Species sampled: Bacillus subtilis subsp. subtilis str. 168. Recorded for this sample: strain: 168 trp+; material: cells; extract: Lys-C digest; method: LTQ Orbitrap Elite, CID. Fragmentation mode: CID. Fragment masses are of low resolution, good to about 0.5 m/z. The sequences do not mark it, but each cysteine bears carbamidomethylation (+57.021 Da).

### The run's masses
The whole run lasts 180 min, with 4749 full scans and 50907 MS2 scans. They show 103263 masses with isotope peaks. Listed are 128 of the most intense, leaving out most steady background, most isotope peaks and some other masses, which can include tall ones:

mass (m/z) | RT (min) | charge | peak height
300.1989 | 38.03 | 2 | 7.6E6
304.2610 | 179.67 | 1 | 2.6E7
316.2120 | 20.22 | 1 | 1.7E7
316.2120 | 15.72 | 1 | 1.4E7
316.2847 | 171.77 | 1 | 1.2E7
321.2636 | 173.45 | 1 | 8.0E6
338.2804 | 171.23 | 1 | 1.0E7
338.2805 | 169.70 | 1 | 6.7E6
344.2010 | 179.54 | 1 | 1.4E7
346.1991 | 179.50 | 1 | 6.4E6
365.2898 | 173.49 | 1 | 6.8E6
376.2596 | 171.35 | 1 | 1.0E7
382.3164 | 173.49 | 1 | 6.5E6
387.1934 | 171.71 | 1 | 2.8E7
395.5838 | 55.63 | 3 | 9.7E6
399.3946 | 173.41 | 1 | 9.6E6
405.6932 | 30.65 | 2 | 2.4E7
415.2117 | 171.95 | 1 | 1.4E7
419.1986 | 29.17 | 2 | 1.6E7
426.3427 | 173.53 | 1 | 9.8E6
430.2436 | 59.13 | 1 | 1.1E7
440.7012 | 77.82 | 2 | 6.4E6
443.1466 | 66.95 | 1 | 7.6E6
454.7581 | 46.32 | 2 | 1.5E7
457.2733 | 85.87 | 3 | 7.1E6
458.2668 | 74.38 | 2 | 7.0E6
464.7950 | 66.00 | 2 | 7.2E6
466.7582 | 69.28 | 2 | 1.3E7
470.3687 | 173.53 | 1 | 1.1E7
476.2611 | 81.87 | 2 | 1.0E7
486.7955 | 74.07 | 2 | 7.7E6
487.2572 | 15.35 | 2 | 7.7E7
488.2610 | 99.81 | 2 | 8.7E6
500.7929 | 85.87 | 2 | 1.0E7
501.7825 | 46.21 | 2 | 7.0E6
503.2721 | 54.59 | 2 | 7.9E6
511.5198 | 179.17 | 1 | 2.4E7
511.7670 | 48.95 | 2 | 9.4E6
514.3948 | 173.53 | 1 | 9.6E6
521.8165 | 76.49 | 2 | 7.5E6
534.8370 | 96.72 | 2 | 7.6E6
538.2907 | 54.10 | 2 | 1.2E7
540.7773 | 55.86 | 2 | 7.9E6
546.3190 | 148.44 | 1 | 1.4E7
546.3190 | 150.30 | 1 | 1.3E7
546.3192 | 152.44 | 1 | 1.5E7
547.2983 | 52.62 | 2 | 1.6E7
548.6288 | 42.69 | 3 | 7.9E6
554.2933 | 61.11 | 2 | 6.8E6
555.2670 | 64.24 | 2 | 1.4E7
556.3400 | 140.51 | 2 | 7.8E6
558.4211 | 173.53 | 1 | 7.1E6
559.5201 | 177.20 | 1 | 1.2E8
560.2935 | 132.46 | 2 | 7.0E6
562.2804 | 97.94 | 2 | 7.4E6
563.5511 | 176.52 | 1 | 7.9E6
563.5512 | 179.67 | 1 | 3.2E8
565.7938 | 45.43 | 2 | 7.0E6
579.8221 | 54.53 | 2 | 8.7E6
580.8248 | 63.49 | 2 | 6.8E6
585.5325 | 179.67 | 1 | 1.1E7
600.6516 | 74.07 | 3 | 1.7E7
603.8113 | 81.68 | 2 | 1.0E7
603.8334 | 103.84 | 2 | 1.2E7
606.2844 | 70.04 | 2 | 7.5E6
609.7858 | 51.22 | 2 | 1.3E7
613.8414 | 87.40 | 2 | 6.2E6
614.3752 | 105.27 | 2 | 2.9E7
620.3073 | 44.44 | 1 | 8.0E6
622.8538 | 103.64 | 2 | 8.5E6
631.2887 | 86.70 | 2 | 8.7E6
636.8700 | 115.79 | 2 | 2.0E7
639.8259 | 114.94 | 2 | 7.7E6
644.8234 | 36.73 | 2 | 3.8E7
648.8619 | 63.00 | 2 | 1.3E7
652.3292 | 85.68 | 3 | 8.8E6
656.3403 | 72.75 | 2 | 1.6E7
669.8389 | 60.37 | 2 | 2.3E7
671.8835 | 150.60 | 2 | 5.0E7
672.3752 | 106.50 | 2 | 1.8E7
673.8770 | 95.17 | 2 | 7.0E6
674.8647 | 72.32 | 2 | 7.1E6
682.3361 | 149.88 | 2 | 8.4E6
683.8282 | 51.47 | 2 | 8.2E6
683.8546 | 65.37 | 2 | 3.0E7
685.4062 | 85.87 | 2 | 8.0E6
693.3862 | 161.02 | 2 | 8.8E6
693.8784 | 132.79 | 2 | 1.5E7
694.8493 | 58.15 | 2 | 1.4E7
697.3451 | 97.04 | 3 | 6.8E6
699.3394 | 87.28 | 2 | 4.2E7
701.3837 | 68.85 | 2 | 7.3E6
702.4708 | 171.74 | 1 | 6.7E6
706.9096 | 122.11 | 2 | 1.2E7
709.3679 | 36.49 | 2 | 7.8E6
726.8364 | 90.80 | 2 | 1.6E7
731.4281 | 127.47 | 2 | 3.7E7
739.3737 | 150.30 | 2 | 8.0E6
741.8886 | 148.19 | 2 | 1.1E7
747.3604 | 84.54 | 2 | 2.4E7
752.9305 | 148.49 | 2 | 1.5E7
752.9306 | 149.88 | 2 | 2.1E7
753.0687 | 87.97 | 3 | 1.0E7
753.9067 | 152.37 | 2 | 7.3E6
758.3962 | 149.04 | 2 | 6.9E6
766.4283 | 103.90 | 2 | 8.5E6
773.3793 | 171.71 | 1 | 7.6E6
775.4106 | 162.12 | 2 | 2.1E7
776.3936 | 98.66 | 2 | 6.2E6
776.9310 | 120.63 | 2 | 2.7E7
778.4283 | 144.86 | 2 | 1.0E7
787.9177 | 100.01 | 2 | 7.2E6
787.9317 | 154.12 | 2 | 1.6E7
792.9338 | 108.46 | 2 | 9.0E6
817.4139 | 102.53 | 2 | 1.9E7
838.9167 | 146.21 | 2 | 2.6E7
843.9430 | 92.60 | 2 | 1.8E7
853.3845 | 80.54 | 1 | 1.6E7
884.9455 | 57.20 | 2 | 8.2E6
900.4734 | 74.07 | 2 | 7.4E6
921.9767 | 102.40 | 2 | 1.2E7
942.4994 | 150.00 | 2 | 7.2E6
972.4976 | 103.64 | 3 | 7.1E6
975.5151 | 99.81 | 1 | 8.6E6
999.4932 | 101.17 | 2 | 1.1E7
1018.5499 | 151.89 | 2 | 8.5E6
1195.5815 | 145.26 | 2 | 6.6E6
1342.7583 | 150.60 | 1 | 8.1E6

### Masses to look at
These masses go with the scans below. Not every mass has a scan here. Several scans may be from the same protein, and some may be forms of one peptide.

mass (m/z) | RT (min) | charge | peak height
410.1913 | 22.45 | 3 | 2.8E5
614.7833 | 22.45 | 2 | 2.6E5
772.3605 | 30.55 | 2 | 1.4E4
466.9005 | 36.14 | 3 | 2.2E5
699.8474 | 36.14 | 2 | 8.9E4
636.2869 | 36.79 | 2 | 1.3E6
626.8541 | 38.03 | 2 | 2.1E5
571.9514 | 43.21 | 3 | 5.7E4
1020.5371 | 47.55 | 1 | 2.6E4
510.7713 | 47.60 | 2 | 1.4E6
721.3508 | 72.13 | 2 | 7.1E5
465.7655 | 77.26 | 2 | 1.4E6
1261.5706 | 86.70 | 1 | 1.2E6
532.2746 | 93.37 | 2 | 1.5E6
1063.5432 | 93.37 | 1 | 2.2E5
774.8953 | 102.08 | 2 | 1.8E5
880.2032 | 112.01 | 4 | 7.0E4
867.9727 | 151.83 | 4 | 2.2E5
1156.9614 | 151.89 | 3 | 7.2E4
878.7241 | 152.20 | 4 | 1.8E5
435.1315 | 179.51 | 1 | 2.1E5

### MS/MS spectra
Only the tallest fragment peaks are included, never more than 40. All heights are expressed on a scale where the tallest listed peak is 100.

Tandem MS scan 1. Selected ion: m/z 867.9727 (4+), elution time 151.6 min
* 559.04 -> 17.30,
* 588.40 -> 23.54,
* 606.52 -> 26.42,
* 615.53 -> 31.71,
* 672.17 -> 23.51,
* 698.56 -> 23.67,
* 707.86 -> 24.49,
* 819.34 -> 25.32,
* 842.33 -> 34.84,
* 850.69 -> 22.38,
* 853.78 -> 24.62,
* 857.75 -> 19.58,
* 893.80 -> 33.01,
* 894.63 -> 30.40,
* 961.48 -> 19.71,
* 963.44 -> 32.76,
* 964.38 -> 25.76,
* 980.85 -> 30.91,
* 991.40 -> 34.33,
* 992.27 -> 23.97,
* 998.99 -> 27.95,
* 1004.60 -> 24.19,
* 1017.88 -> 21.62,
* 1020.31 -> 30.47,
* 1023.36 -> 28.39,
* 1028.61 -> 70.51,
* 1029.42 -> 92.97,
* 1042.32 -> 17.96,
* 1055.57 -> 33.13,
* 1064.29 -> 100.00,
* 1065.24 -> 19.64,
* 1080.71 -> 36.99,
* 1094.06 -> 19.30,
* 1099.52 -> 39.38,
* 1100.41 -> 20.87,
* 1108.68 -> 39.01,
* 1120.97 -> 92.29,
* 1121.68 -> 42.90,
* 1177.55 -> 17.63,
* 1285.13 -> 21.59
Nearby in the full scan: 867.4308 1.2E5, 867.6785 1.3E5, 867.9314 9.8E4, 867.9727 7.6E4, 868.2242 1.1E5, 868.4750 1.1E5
Interpreted peaks:
* 588.40 = y6
* 893.80 = y18(2+)
* 1120.97 = y23(2+)
* 1177.55 = y24(2+)
* 559.04 = b9(2+)
* 615.53 = b10(2+)
* 842.33 = b15(2+)
* 819.34 = b23(3+)
* 1285.13 = b24(2+)
* 961.48 = b27(3+)
* 1042.32 = b30(3+)
* 672.17 = b11(2+) or y13(2+)
* 707.86 = b12(2+) or y14(2+)
* 1028.61 = y21(2+) or b19(2+)
* 1064.29 = y22(2+) or b20(2+)
Putative IDs: {"IRETYPELNIIAGNVATAEATRALIEAGADVVK": "good"}
From: Inosine-5'-monophosphate dehydrogenase (guaB, P21879)

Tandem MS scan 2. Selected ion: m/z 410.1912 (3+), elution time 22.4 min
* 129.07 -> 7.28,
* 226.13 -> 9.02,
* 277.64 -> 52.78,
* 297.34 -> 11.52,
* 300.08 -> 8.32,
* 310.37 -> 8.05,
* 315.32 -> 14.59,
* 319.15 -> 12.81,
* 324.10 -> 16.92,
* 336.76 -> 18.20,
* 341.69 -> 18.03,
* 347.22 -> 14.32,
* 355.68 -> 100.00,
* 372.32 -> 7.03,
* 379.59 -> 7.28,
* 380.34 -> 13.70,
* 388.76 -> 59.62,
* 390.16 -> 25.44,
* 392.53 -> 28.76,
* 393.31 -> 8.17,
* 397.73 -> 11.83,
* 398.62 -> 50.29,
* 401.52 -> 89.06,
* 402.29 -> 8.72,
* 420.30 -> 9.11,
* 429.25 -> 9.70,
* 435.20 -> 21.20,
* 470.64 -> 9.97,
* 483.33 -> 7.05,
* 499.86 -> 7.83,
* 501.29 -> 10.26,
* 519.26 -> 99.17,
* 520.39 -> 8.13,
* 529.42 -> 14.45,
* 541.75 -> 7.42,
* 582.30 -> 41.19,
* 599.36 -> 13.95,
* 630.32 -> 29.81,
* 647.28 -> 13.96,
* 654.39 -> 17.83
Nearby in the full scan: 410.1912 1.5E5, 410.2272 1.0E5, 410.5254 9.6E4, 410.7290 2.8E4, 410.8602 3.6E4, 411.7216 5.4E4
Interpreted peaks:
* 390.16 = y3
* 519.26 = y4
* 647.28 = y5
* 324.10 = y5(2+)
* 397.73 = y6(2+)
* 435.20 = b3
* 582.30 = b4
* 355.68 = b5(2+)
* 420.30 = b6(2+)
* 541.75 = b8(2+)
* 129.07 = y1-H2O
* 372.32 = y3-H2O
* 630.32 = y5-NH3
* 315.32 = y5-H2O(2+)
* 520.39 = y4+i
Putative IDs: {"DRYFQEENK": "firm"}
From: Inosine-5'-monophosphate dehydrogenase (guaB, P21879)

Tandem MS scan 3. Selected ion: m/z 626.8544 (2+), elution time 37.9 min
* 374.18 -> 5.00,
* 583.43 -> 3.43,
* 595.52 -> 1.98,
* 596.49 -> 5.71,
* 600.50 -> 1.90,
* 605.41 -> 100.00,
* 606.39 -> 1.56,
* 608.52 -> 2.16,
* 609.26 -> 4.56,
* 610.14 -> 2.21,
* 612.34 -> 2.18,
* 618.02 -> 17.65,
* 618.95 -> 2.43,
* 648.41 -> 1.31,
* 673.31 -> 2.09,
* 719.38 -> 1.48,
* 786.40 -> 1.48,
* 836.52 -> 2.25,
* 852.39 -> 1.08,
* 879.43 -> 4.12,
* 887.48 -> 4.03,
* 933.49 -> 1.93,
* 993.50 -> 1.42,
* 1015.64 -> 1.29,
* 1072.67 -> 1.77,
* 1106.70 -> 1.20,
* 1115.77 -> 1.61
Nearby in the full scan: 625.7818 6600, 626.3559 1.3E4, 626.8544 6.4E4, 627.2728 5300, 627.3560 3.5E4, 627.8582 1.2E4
Interpreted peaks:
* 374.18 = y4
* 673.31 = y7
* 887.48 = y9
* 879.43 = b8
* 993.50 = b10
* 618.02 = parent-H2O(2+)
Putative IDs: {"[Carbamyl]-HGKTIIADGGIK": "fair"}
From: Inosine-5'-monophosphate dehydrogenase (guaB, P21879), if the peptide is right

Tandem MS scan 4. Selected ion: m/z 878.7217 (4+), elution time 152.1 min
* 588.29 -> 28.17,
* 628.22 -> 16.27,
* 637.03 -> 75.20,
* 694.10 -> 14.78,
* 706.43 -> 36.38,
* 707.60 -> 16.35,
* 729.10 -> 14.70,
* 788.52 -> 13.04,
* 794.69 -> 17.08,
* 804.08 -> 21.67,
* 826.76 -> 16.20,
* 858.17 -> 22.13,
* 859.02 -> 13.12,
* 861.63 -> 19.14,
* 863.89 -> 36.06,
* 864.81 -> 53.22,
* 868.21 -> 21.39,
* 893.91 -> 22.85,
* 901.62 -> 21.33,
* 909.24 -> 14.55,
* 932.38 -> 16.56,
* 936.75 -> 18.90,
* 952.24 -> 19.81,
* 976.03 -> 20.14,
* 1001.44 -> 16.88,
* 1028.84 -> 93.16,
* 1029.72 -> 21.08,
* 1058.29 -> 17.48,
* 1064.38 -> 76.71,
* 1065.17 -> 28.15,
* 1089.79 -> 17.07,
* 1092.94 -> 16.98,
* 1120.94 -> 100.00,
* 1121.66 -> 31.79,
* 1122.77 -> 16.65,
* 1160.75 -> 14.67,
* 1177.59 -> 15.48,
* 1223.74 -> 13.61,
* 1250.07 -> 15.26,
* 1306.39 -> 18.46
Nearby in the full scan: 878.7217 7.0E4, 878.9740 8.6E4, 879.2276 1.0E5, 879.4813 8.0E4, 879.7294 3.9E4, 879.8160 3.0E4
Against scan 1, the neutral mass is about 43.00 Da heavier. Recurring here: that scan's y6, y18(2+), y23(2+) and y24(2+). Shifted by that mass, divided by the ion's charge: scan 1's b10(2+) to 637.03, b15(2+) to 863.89, b24(2+) to 1306.39.
Interpreted peaks:
* 588.29 = y6
* 788.52 = y8
* 901.62 = y9
* 858.17 = y17(2+)
* 893.91 = y18(2+)
* 1028.84 = y21(2+)
* 1064.38 = y22(2+)
* 1120.94 = y23(2+)
* 1177.59 = y24(2+)
* 706.43 = b5
* 932.38 = b7
* 637.03 = b10(2+)
* 729.10 = b12(2+)
* 863.89 = b15(2+)
* 1250.07 = b23(2+)
* 1306.39 = b24(2+)
* 952.24 = b26(3+)
* 1089.79 = b31(3+)
* 1223.74 = y12-H2O
* 707.60 = b5+i
Putative IDs: {"[Carbamyl]-IRETYPELNIIAGNVATAEATRALIEAGADVVK": "fair"}
From: Inosine-5'-monophosphate dehydrogenase (guaB, P21879), if the peptide is right

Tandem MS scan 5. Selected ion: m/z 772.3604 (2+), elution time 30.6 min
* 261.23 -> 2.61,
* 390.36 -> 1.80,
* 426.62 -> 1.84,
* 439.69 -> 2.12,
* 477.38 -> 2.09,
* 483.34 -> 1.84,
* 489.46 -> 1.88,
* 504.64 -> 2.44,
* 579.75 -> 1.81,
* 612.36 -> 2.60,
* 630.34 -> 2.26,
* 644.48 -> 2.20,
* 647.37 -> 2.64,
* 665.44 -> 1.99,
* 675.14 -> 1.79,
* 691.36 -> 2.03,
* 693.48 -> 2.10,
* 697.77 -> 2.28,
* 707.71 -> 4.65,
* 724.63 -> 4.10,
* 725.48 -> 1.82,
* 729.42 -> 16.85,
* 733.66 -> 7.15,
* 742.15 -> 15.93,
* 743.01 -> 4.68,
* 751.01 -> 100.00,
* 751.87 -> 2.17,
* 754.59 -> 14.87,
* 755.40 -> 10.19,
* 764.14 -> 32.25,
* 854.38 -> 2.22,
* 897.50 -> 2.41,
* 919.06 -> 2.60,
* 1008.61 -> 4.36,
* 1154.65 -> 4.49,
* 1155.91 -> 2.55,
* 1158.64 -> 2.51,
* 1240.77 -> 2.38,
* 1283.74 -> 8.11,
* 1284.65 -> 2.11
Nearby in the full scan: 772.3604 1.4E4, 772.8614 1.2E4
Interpreted peaks:
* 261.23 = y2
* 390.36 = y3
* 647.37 = y5
* 897.50 = b7
* 1154.65 = b9
* 1283.74 = b10
* 630.34 = y5-NH3
* 1008.61 = b8-NH3
* 1284.65 = b10+i
Putative IDs: {"[Carbamyl]-GSKDRYFQEENK": "speculative", "GSK[Carbamyl]DRYFQEENK": "speculative"}
Positional isomers that this scan does not fully resolve.
From: Inosine-5'-monophosphate dehydrogenase (guaB, P21879), if the peptide is right

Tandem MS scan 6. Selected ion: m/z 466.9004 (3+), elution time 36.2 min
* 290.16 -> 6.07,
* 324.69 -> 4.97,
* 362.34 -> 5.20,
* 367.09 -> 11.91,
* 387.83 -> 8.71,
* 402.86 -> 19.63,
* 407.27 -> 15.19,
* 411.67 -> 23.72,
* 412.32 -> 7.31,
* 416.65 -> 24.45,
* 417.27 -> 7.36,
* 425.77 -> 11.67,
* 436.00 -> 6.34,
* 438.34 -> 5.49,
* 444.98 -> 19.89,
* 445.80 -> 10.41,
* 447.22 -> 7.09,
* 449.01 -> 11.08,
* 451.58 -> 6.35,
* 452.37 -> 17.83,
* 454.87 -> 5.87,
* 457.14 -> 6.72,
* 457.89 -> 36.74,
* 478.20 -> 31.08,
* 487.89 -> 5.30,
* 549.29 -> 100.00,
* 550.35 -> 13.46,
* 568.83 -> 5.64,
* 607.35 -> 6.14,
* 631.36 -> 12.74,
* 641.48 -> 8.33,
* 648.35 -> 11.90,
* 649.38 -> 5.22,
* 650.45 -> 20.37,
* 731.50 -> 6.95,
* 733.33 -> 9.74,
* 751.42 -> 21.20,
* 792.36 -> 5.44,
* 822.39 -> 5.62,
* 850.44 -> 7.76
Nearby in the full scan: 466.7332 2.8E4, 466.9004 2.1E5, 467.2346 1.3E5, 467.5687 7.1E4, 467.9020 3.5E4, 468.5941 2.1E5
Interpreted peaks:
* 407.27 = y3
* 478.20 = y4
* 549.29 = y5
* 648.35 = y6
* 324.69 = y6(2+)
* 792.36 = y8
* 568.83 = y11(2+)
* 650.45 = y12(2+)
* 607.35 = b5
* 751.42 = b7
* 850.44 = b8
* 425.77 = b8(2+)
* 631.36 = y6-NH3
* 387.83 = y8-H2O(2+)
* 641.48 = y12-H2O(2+)
* 733.33 = b7-H2O
* 452.37 = b9-H2O(2+)
* 487.89 = b10-H2O(2+)
* 550.35 = y5+i
* 649.38 = y6+i
Putative IDs: {"VYRGMGSVAAMEK": "firm"}
From: Inosine-5'-monophosphate dehydrogenase (guaB, P21879)

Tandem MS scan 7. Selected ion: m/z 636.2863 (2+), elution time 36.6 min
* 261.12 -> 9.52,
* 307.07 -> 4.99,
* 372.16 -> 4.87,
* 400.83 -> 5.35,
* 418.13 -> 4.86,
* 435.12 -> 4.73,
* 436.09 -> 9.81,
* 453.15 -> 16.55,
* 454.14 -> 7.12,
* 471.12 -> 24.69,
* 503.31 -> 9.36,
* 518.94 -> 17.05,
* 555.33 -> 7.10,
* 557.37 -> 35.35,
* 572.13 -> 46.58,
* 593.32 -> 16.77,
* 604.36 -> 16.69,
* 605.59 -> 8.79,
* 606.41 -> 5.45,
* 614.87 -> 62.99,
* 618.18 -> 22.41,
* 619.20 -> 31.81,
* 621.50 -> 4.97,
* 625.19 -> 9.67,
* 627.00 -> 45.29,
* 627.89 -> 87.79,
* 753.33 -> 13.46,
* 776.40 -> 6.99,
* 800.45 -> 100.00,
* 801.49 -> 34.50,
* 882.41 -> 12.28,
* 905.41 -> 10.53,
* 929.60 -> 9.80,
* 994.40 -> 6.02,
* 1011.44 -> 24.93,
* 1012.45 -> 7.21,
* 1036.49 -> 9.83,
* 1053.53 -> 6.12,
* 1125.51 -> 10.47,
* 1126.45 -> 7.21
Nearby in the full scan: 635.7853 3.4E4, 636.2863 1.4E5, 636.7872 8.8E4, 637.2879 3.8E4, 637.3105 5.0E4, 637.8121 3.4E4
Interpreted peaks:
* 261.12 = y2
* 557.37 = y8(2+)
* 625.19 = b4
* 753.33 = b5
* 882.41 = b6
* 1011.44 = b7
* 1125.51 = b8
* 372.16 = y3-H2O
* 776.40 = y6-H2O
* 994.40 = b7-NH3
* 627.00 = parent-H2O(2+)
* 1012.45 = b7+i
* 1126.45 = b8+i
Putative IDs: {"[Carbamyl]-DRYFQEENK": "tentative"}
From: Inosine-5'-monophosphate dehydrogenase (guaB, P21879), if the peptide is right

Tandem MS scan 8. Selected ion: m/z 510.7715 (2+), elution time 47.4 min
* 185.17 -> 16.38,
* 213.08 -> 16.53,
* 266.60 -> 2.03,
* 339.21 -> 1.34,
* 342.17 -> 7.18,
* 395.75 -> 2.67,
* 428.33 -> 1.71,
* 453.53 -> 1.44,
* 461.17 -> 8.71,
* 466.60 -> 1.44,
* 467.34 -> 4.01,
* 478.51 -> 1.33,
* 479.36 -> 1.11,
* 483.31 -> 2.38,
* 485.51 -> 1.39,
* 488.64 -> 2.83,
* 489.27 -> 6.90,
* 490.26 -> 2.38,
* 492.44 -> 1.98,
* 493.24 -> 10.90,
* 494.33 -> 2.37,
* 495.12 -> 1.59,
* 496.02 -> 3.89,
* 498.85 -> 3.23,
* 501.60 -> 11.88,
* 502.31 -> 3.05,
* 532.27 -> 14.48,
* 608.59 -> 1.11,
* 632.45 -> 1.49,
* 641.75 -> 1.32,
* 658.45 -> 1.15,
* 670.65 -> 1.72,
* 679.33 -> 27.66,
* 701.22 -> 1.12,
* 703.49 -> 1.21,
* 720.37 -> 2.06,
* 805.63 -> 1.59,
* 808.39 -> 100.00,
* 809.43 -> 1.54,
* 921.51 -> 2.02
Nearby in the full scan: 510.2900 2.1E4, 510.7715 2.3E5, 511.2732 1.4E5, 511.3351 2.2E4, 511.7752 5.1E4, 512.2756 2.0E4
Interpreted peaks:
* 532.27 = y5
* 266.60 = y5(2+)
* 679.33 = y6
* 808.39 = y7
* 921.51 = y8
* 213.08 = b2
* 342.17 = b3
* 489.27 = b4
* 395.75 = y7-H2O(2+)
* 185.17 = a2
* 461.17 = y8(2+) or a4
* 501.60 = parent-H2O(2+)
* 490.26 = b4+i
* 809.43 = y7+i
Putative IDs: {"VIEFPNSSK": "firm"}
From: Inosine-5'-monophosphate dehydrogenase (guaB, P21879)

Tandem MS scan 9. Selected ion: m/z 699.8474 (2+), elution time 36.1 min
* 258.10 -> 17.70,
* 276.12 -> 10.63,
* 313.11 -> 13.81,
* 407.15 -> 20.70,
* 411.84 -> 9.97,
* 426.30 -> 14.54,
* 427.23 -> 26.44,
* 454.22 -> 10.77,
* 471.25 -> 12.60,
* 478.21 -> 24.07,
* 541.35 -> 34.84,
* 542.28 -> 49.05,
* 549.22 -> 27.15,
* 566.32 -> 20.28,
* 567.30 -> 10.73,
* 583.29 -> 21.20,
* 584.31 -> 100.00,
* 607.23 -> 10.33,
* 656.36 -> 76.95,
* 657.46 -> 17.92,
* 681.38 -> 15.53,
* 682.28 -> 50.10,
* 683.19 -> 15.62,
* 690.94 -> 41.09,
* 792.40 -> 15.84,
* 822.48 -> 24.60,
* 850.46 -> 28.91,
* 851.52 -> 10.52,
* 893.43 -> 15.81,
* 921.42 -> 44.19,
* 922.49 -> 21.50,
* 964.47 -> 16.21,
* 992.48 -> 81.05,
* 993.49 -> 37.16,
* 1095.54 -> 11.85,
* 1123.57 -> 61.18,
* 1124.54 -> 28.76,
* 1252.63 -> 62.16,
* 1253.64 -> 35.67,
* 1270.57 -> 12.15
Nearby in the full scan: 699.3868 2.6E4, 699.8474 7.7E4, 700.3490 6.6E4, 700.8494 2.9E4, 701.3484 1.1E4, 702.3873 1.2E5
Same neutral mass as scan 6, at another charge and at about the same time. Recurring here: scan 6's b5, b8, y3, y4, y5 and y8.
Interpreted peaks:
* 276.12 = y2
* 407.15 = y3
* 478.21 = y4
* 549.22 = y5
* 792.40 = y8
* 607.23 = b5
* 850.46 = b8
* 921.42 = b9
* 992.48 = b10
* 1123.57 = b11
* 1252.63 = b12
* 258.10 = y2-H2O
* 893.43 = a9
* 964.47 = a10
* 1095.54 = a11
* 690.94 = parent-H2O(2+)
* 851.52 = b8+i
* 922.49 = b9+i
* 993.49 = b10+i
* 1124.54 = b11+i
* 1253.64 = b12+i
Putative IDs: {"VYRGMGSVAAMEK": "firm"}
From: Inosine-5'-monophosphate dehydrogenase (guaB, P21879)

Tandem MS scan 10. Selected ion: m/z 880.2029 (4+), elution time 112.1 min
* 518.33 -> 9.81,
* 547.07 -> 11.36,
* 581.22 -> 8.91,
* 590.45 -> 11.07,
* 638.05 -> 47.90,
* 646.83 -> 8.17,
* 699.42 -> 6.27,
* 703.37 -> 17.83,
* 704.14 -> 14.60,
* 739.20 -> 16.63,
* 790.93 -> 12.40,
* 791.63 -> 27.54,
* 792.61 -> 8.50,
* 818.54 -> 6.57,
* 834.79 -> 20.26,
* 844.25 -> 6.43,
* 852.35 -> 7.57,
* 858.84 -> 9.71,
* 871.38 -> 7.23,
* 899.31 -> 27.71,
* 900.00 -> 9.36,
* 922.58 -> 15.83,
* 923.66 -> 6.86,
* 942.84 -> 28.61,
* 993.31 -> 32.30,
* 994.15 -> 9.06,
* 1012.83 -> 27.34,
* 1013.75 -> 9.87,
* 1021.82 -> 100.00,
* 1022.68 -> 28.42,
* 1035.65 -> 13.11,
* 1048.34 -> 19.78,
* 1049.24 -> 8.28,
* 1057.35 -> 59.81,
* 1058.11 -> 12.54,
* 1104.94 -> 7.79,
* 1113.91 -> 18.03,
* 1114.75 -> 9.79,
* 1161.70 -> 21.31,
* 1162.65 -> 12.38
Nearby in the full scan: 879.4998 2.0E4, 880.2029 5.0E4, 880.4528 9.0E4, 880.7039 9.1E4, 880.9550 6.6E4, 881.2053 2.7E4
Interpreted peaks: none made
Putative IDs: no confident match

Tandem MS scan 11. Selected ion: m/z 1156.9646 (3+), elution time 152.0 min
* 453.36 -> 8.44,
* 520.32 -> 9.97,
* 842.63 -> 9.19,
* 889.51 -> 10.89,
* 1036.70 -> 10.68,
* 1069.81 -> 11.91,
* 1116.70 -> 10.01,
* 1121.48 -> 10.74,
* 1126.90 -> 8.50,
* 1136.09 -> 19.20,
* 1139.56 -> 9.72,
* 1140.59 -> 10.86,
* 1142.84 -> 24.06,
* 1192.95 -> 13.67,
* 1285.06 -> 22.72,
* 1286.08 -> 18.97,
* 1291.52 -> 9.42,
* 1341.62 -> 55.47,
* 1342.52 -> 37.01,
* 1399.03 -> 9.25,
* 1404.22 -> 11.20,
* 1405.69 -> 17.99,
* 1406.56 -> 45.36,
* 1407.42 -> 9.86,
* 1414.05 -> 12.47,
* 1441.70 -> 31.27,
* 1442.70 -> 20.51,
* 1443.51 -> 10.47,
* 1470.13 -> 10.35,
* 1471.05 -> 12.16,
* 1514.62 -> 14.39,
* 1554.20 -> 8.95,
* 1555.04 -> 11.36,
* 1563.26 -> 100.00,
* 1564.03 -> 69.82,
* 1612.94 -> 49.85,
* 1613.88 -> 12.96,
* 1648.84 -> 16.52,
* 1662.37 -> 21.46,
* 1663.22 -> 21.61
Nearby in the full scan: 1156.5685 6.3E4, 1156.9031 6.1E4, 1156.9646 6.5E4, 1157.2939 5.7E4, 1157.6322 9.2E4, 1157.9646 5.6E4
Interpreted peaks:
* 1404.22 = y28(2+)
* 889.51 = b7
* 1116.70 = b9
* 1471.05 = b13
* 842.63 = b15(2+)
* 1192.95 = b22(2+)
* 1285.06 = b24(2+)
* 1341.62 = b25(2+)
* 1405.69 = b26(2+)
* 1441.70 = b27(2+)
* 1470.13 = b28(2+)
* 1563.26 = b30(2+)
* 1662.37 = b32(2+)
* 1414.05 = y14 or b12
Putative IDs: {"IRETYPELNIIAGNVATAEATRALIEAGADVVK": "firm"}
From: Inosine-5'-monophosphate dehydrogenase (guaB, P21879)

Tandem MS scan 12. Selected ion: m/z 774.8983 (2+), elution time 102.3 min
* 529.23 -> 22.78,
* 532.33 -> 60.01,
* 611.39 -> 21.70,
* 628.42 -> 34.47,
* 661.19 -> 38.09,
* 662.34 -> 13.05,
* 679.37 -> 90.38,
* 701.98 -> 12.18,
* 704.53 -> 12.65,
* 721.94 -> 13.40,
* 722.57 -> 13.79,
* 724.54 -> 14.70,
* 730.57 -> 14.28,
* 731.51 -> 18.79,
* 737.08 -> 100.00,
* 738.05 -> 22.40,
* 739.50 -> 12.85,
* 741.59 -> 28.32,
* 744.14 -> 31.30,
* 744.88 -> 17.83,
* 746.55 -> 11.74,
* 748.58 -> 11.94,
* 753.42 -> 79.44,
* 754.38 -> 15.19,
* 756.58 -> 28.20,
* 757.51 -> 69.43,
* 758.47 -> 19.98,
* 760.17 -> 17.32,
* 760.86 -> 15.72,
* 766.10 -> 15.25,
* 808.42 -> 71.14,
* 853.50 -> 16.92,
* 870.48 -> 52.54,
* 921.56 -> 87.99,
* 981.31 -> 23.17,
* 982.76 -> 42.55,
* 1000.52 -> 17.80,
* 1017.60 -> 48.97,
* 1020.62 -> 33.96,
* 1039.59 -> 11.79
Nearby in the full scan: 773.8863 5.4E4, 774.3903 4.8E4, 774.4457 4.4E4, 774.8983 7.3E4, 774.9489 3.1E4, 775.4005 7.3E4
Relative to scan 8, this peptide measures about 528.25 Da heavier. Recurring here: scan 8's y5, y6, y7 and y8. Shifted by that mass: scan 8's b2 to 741.59 (b6 here), b3 to 870.48 (b7 here), b4 to 1017.60 (b8 here).
Interpreted peaks:
* 532.33 = y5
* 679.37 = y6
* 808.42 = y7
* 921.56 = y8
* 1020.62 = y9
* 661.19 = y11(2+)
* 529.23 = b4
* 628.42 = b5
* 741.59 = b6
* 870.48 = b7
* 1017.60 = b8
* 611.39 = b5-NH3
* 724.54 = b6-NH3
* 853.50 = b7-NH3
* 1000.52 = b8-NH3
* 766.10 = parent-H2O(2+)
Putative IDs: {"DIEK[Carbamyl]VIEFPNSSK": "good", "[Carbamyl]-DIEKVIEFPNSSK": "speculative"}
Positional isomers that this scan does not fully resolve.
From: Inosine-5'-monophosphate dehydrogenase (guaB, P21879)

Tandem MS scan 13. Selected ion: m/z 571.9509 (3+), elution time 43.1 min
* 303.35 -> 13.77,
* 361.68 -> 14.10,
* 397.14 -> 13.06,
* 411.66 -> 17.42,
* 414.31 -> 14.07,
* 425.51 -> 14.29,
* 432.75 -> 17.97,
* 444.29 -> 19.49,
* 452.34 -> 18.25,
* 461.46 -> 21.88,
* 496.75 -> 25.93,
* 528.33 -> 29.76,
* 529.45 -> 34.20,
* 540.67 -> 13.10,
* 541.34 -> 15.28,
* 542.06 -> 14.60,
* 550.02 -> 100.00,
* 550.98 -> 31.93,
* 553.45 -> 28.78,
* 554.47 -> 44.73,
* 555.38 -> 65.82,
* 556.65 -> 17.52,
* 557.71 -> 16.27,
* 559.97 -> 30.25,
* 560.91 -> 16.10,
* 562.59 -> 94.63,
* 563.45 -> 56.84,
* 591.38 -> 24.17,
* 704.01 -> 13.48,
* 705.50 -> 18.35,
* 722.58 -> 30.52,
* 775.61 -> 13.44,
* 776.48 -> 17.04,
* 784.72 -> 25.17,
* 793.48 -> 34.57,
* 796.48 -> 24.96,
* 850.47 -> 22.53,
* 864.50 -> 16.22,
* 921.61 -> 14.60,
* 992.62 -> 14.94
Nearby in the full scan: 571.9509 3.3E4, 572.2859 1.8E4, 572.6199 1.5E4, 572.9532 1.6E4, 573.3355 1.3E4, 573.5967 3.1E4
Interpreted peaks:
* 591.38 = y5
* 722.58 = y6
* 793.48 = y7
* 864.50 = y8
* 554.47 = y11(2+)
* 850.47 = b8
* 921.61 = b9
* 461.46 = b9(2+)
* 992.62 = b10
* 496.75 = b10(2+)
* 562.59 = b11(2+)
* 784.72 = b15(2+)
* 444.29 = y4-H2O
* 452.34 = b9-H2O(2+)
* 553.45 = b11-H2O(2+)
* 432.75 = y8(2+) or y13(3+)
Putative IDs: {"VYRGMGSVAAMEK[Carbamyl]GSK": "speculative"}
From: Inosine-5'-monophosphate dehydrogenase (guaB, P21879), if the peptide is right

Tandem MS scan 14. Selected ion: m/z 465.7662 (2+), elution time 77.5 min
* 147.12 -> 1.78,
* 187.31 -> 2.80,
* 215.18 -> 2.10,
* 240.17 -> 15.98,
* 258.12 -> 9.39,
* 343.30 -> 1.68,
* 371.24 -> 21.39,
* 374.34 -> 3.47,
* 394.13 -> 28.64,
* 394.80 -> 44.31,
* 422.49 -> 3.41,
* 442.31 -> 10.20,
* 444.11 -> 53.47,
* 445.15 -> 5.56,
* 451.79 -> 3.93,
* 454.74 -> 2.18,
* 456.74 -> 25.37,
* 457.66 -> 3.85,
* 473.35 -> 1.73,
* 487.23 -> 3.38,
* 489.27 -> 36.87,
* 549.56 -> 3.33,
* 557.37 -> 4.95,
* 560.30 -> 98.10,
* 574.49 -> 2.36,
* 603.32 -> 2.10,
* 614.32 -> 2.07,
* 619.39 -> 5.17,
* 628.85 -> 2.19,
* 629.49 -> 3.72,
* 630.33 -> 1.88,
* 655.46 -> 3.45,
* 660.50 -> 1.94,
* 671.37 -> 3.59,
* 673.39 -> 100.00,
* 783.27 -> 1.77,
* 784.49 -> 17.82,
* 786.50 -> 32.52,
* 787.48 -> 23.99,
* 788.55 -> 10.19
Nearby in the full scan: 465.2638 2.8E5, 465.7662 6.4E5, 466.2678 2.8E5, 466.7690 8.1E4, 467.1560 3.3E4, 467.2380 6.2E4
Interpreted peaks:
* 147.12 = y1
* 374.34 = y4
* 489.27 = y5
* 560.30 = y6
* 673.39 = y7
* 786.50 = y8
* 394.13 = y8(2+)
* 258.12 = b2
* 371.24 = b3
* 442.31 = b4
* 557.37 = b5
* 614.32 = b6
* 671.37 = b7
* 784.49 = b8
* 655.46 = y7-H2O
* 240.17 = b2-H2O
* 343.30 = a3
* 456.74 = parent-H2O(2+)
Putative IDs: {"[Carbamyl]-TIIADGGIK": "good"}
From: Inosine-5'-monophosphate dehydrogenase (guaB, P21879)

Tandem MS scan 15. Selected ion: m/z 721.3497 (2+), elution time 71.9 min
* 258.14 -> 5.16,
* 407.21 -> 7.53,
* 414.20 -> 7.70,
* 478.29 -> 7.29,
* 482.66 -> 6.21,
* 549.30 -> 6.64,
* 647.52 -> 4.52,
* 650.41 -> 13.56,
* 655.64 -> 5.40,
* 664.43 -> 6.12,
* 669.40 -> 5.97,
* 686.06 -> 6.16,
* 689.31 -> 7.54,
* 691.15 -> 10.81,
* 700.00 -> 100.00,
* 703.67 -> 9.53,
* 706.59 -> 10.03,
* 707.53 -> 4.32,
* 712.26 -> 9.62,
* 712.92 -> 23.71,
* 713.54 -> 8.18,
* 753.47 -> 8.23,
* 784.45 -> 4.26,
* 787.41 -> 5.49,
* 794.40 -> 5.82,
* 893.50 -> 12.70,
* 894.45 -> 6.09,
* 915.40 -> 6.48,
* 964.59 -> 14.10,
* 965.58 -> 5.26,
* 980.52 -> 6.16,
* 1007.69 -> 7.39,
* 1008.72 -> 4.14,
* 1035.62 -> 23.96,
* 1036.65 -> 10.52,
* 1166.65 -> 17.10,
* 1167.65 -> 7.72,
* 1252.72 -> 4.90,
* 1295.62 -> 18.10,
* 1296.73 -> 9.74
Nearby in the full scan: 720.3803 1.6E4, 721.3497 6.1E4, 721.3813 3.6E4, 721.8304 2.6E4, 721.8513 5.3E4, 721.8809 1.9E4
Relative to scan 9, this peptide measures about 43.00 Da heavier. The peaks in common include that scan's y3, y4 and y5. Shifted by that mass: scan 9's b5 to 650.41, b8 to 893.50, b9 to 964.59, b10 to 1035.62, b11 to 1166.65.
Interpreted peaks:
* 407.21 = y3
* 478.29 = y4
* 549.30 = y5
* 980.52 = y10
* 650.41 = b5
* 794.40 = b7
* 893.50 = b8
* 964.59 = b9
* 1035.62 = b10
* 1166.65 = b11
* 1295.62 = b12
* 258.14 = y2-H2O
* 689.31 = b6-H2O
* 712.26 = parent-H2O(2+)
* 894.45 = b8+i
* 965.58 = b9+i
* 1036.65 = b10+i
* 1167.65 = b11+i
* 1296.73 = b12+i
Putative IDs: {"[Carbamyl]-VYRGMGSVAAMEK": "fair"}
From: Inosine-5'-monophosphate dehydrogenase (guaB, P21879), if the peptide is right

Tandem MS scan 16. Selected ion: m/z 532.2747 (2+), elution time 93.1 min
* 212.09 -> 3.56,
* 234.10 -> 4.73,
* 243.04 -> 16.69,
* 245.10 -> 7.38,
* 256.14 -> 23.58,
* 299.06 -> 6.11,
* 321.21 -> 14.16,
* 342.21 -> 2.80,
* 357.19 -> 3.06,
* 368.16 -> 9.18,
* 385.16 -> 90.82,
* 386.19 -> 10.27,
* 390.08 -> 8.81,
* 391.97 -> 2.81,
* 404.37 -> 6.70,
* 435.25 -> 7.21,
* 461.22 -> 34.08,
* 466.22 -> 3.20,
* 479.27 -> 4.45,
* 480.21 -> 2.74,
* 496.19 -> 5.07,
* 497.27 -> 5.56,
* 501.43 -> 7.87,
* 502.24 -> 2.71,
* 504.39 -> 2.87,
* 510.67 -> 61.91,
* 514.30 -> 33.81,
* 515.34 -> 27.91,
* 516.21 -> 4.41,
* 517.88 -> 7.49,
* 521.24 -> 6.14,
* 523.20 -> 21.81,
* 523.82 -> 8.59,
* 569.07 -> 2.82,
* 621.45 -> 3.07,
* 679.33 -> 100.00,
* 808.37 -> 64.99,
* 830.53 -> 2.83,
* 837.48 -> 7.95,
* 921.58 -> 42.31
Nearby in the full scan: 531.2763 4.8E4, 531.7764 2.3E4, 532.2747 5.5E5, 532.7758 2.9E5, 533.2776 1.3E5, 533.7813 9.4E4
Against scan 8, this peptide measures about 43.01 Da heavier. Recurring here: that scan's y6, y7 and y8. Shifted by that mass: that scan's b2 to 256.14, b3 to 385.16.
Interpreted peaks:
* 234.10 = y2
* 321.21 = y3
* 435.25 = y4
* 679.33 = y6
* 808.37 = y7
* 921.58 = y8
* 461.22 = y8(2+)
* 256.14 = b2
* 385.16 = b3
* 830.53 = b7
* 368.16 = b3-NH3
* 514.30 = b4-H2O
* 357.19 = a3
* 523.20 = parent-H2O(2+)
* 386.19 = b3+i
Putative IDs: {"[Carbamyl]-VIEFPNSSK": "good"}
From: Inosine-5'-monophosphate dehydrogenase (guaB, P21879)

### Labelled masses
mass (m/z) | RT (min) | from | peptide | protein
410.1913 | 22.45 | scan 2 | DRYFQEENK | guaB
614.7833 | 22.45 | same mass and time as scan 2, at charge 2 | DRYFQEENK | guaB
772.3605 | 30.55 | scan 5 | [Carbamyl]-GSKDRYFQEENK (only a guess) | guaB, if the peptide is right
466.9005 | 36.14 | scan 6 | VYRGMGSVAAMEK | guaB
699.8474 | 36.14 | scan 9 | VYRGMGSVAAMEK | guaB
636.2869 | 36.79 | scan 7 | [Carbamyl]-DRYFQEENK (only a guess) | guaB, if the peptide is right
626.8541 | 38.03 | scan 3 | [Carbamyl]-HGKTIIADGGIK (uncertain) | guaB, if the peptide is right
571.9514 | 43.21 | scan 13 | VYRGMGSVAAMEK[Carbamyl]GSK (only a guess) | guaB, if the peptide is right
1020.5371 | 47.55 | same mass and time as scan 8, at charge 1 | VIEFPNSSK | guaB
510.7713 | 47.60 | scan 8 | VIEFPNSSK | guaB
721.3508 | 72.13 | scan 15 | [Carbamyl]-VYRGMGSVAAMEK (uncertain) | guaB, if the peptide is right
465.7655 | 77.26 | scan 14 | [Carbamyl]-TIIADGGIK | guaB
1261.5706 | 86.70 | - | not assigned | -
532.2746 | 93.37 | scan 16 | [Carbamyl]-VIEFPNSSK | guaB
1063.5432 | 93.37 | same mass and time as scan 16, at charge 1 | [Carbamyl]-VIEFPNSSK | guaB
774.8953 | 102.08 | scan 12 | DIEK[Carbamyl]VIEFPNSSK (site uncertain) | guaB
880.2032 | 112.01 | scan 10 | not assigned | -
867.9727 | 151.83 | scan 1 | IRETYPELNIIAGNVATAEATRALIEAGADVVK | guaB
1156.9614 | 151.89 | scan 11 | IRETYPELNIIAGNVATAEATRALIEAGADVVK | guaB
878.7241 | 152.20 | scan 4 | [Carbamyl]-IRETYPELNIIAGNVATAEATRALIEAGADVVK (uncertain) | guaB, if the peptide is right
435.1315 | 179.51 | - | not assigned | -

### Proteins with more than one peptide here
- Scans 1, 2, 6, 8, 9, 11, 12, 14 and 16: 6 peptides of Inosine-5'-monophosphate dehydrogenase (guaB, P21879). These scans cover residues 203-215, 267-299, 337-345, 387-399 and 403-411 of its 488 residues. Scans 3, 4, 5, 7, 13 and 15 may belong here too.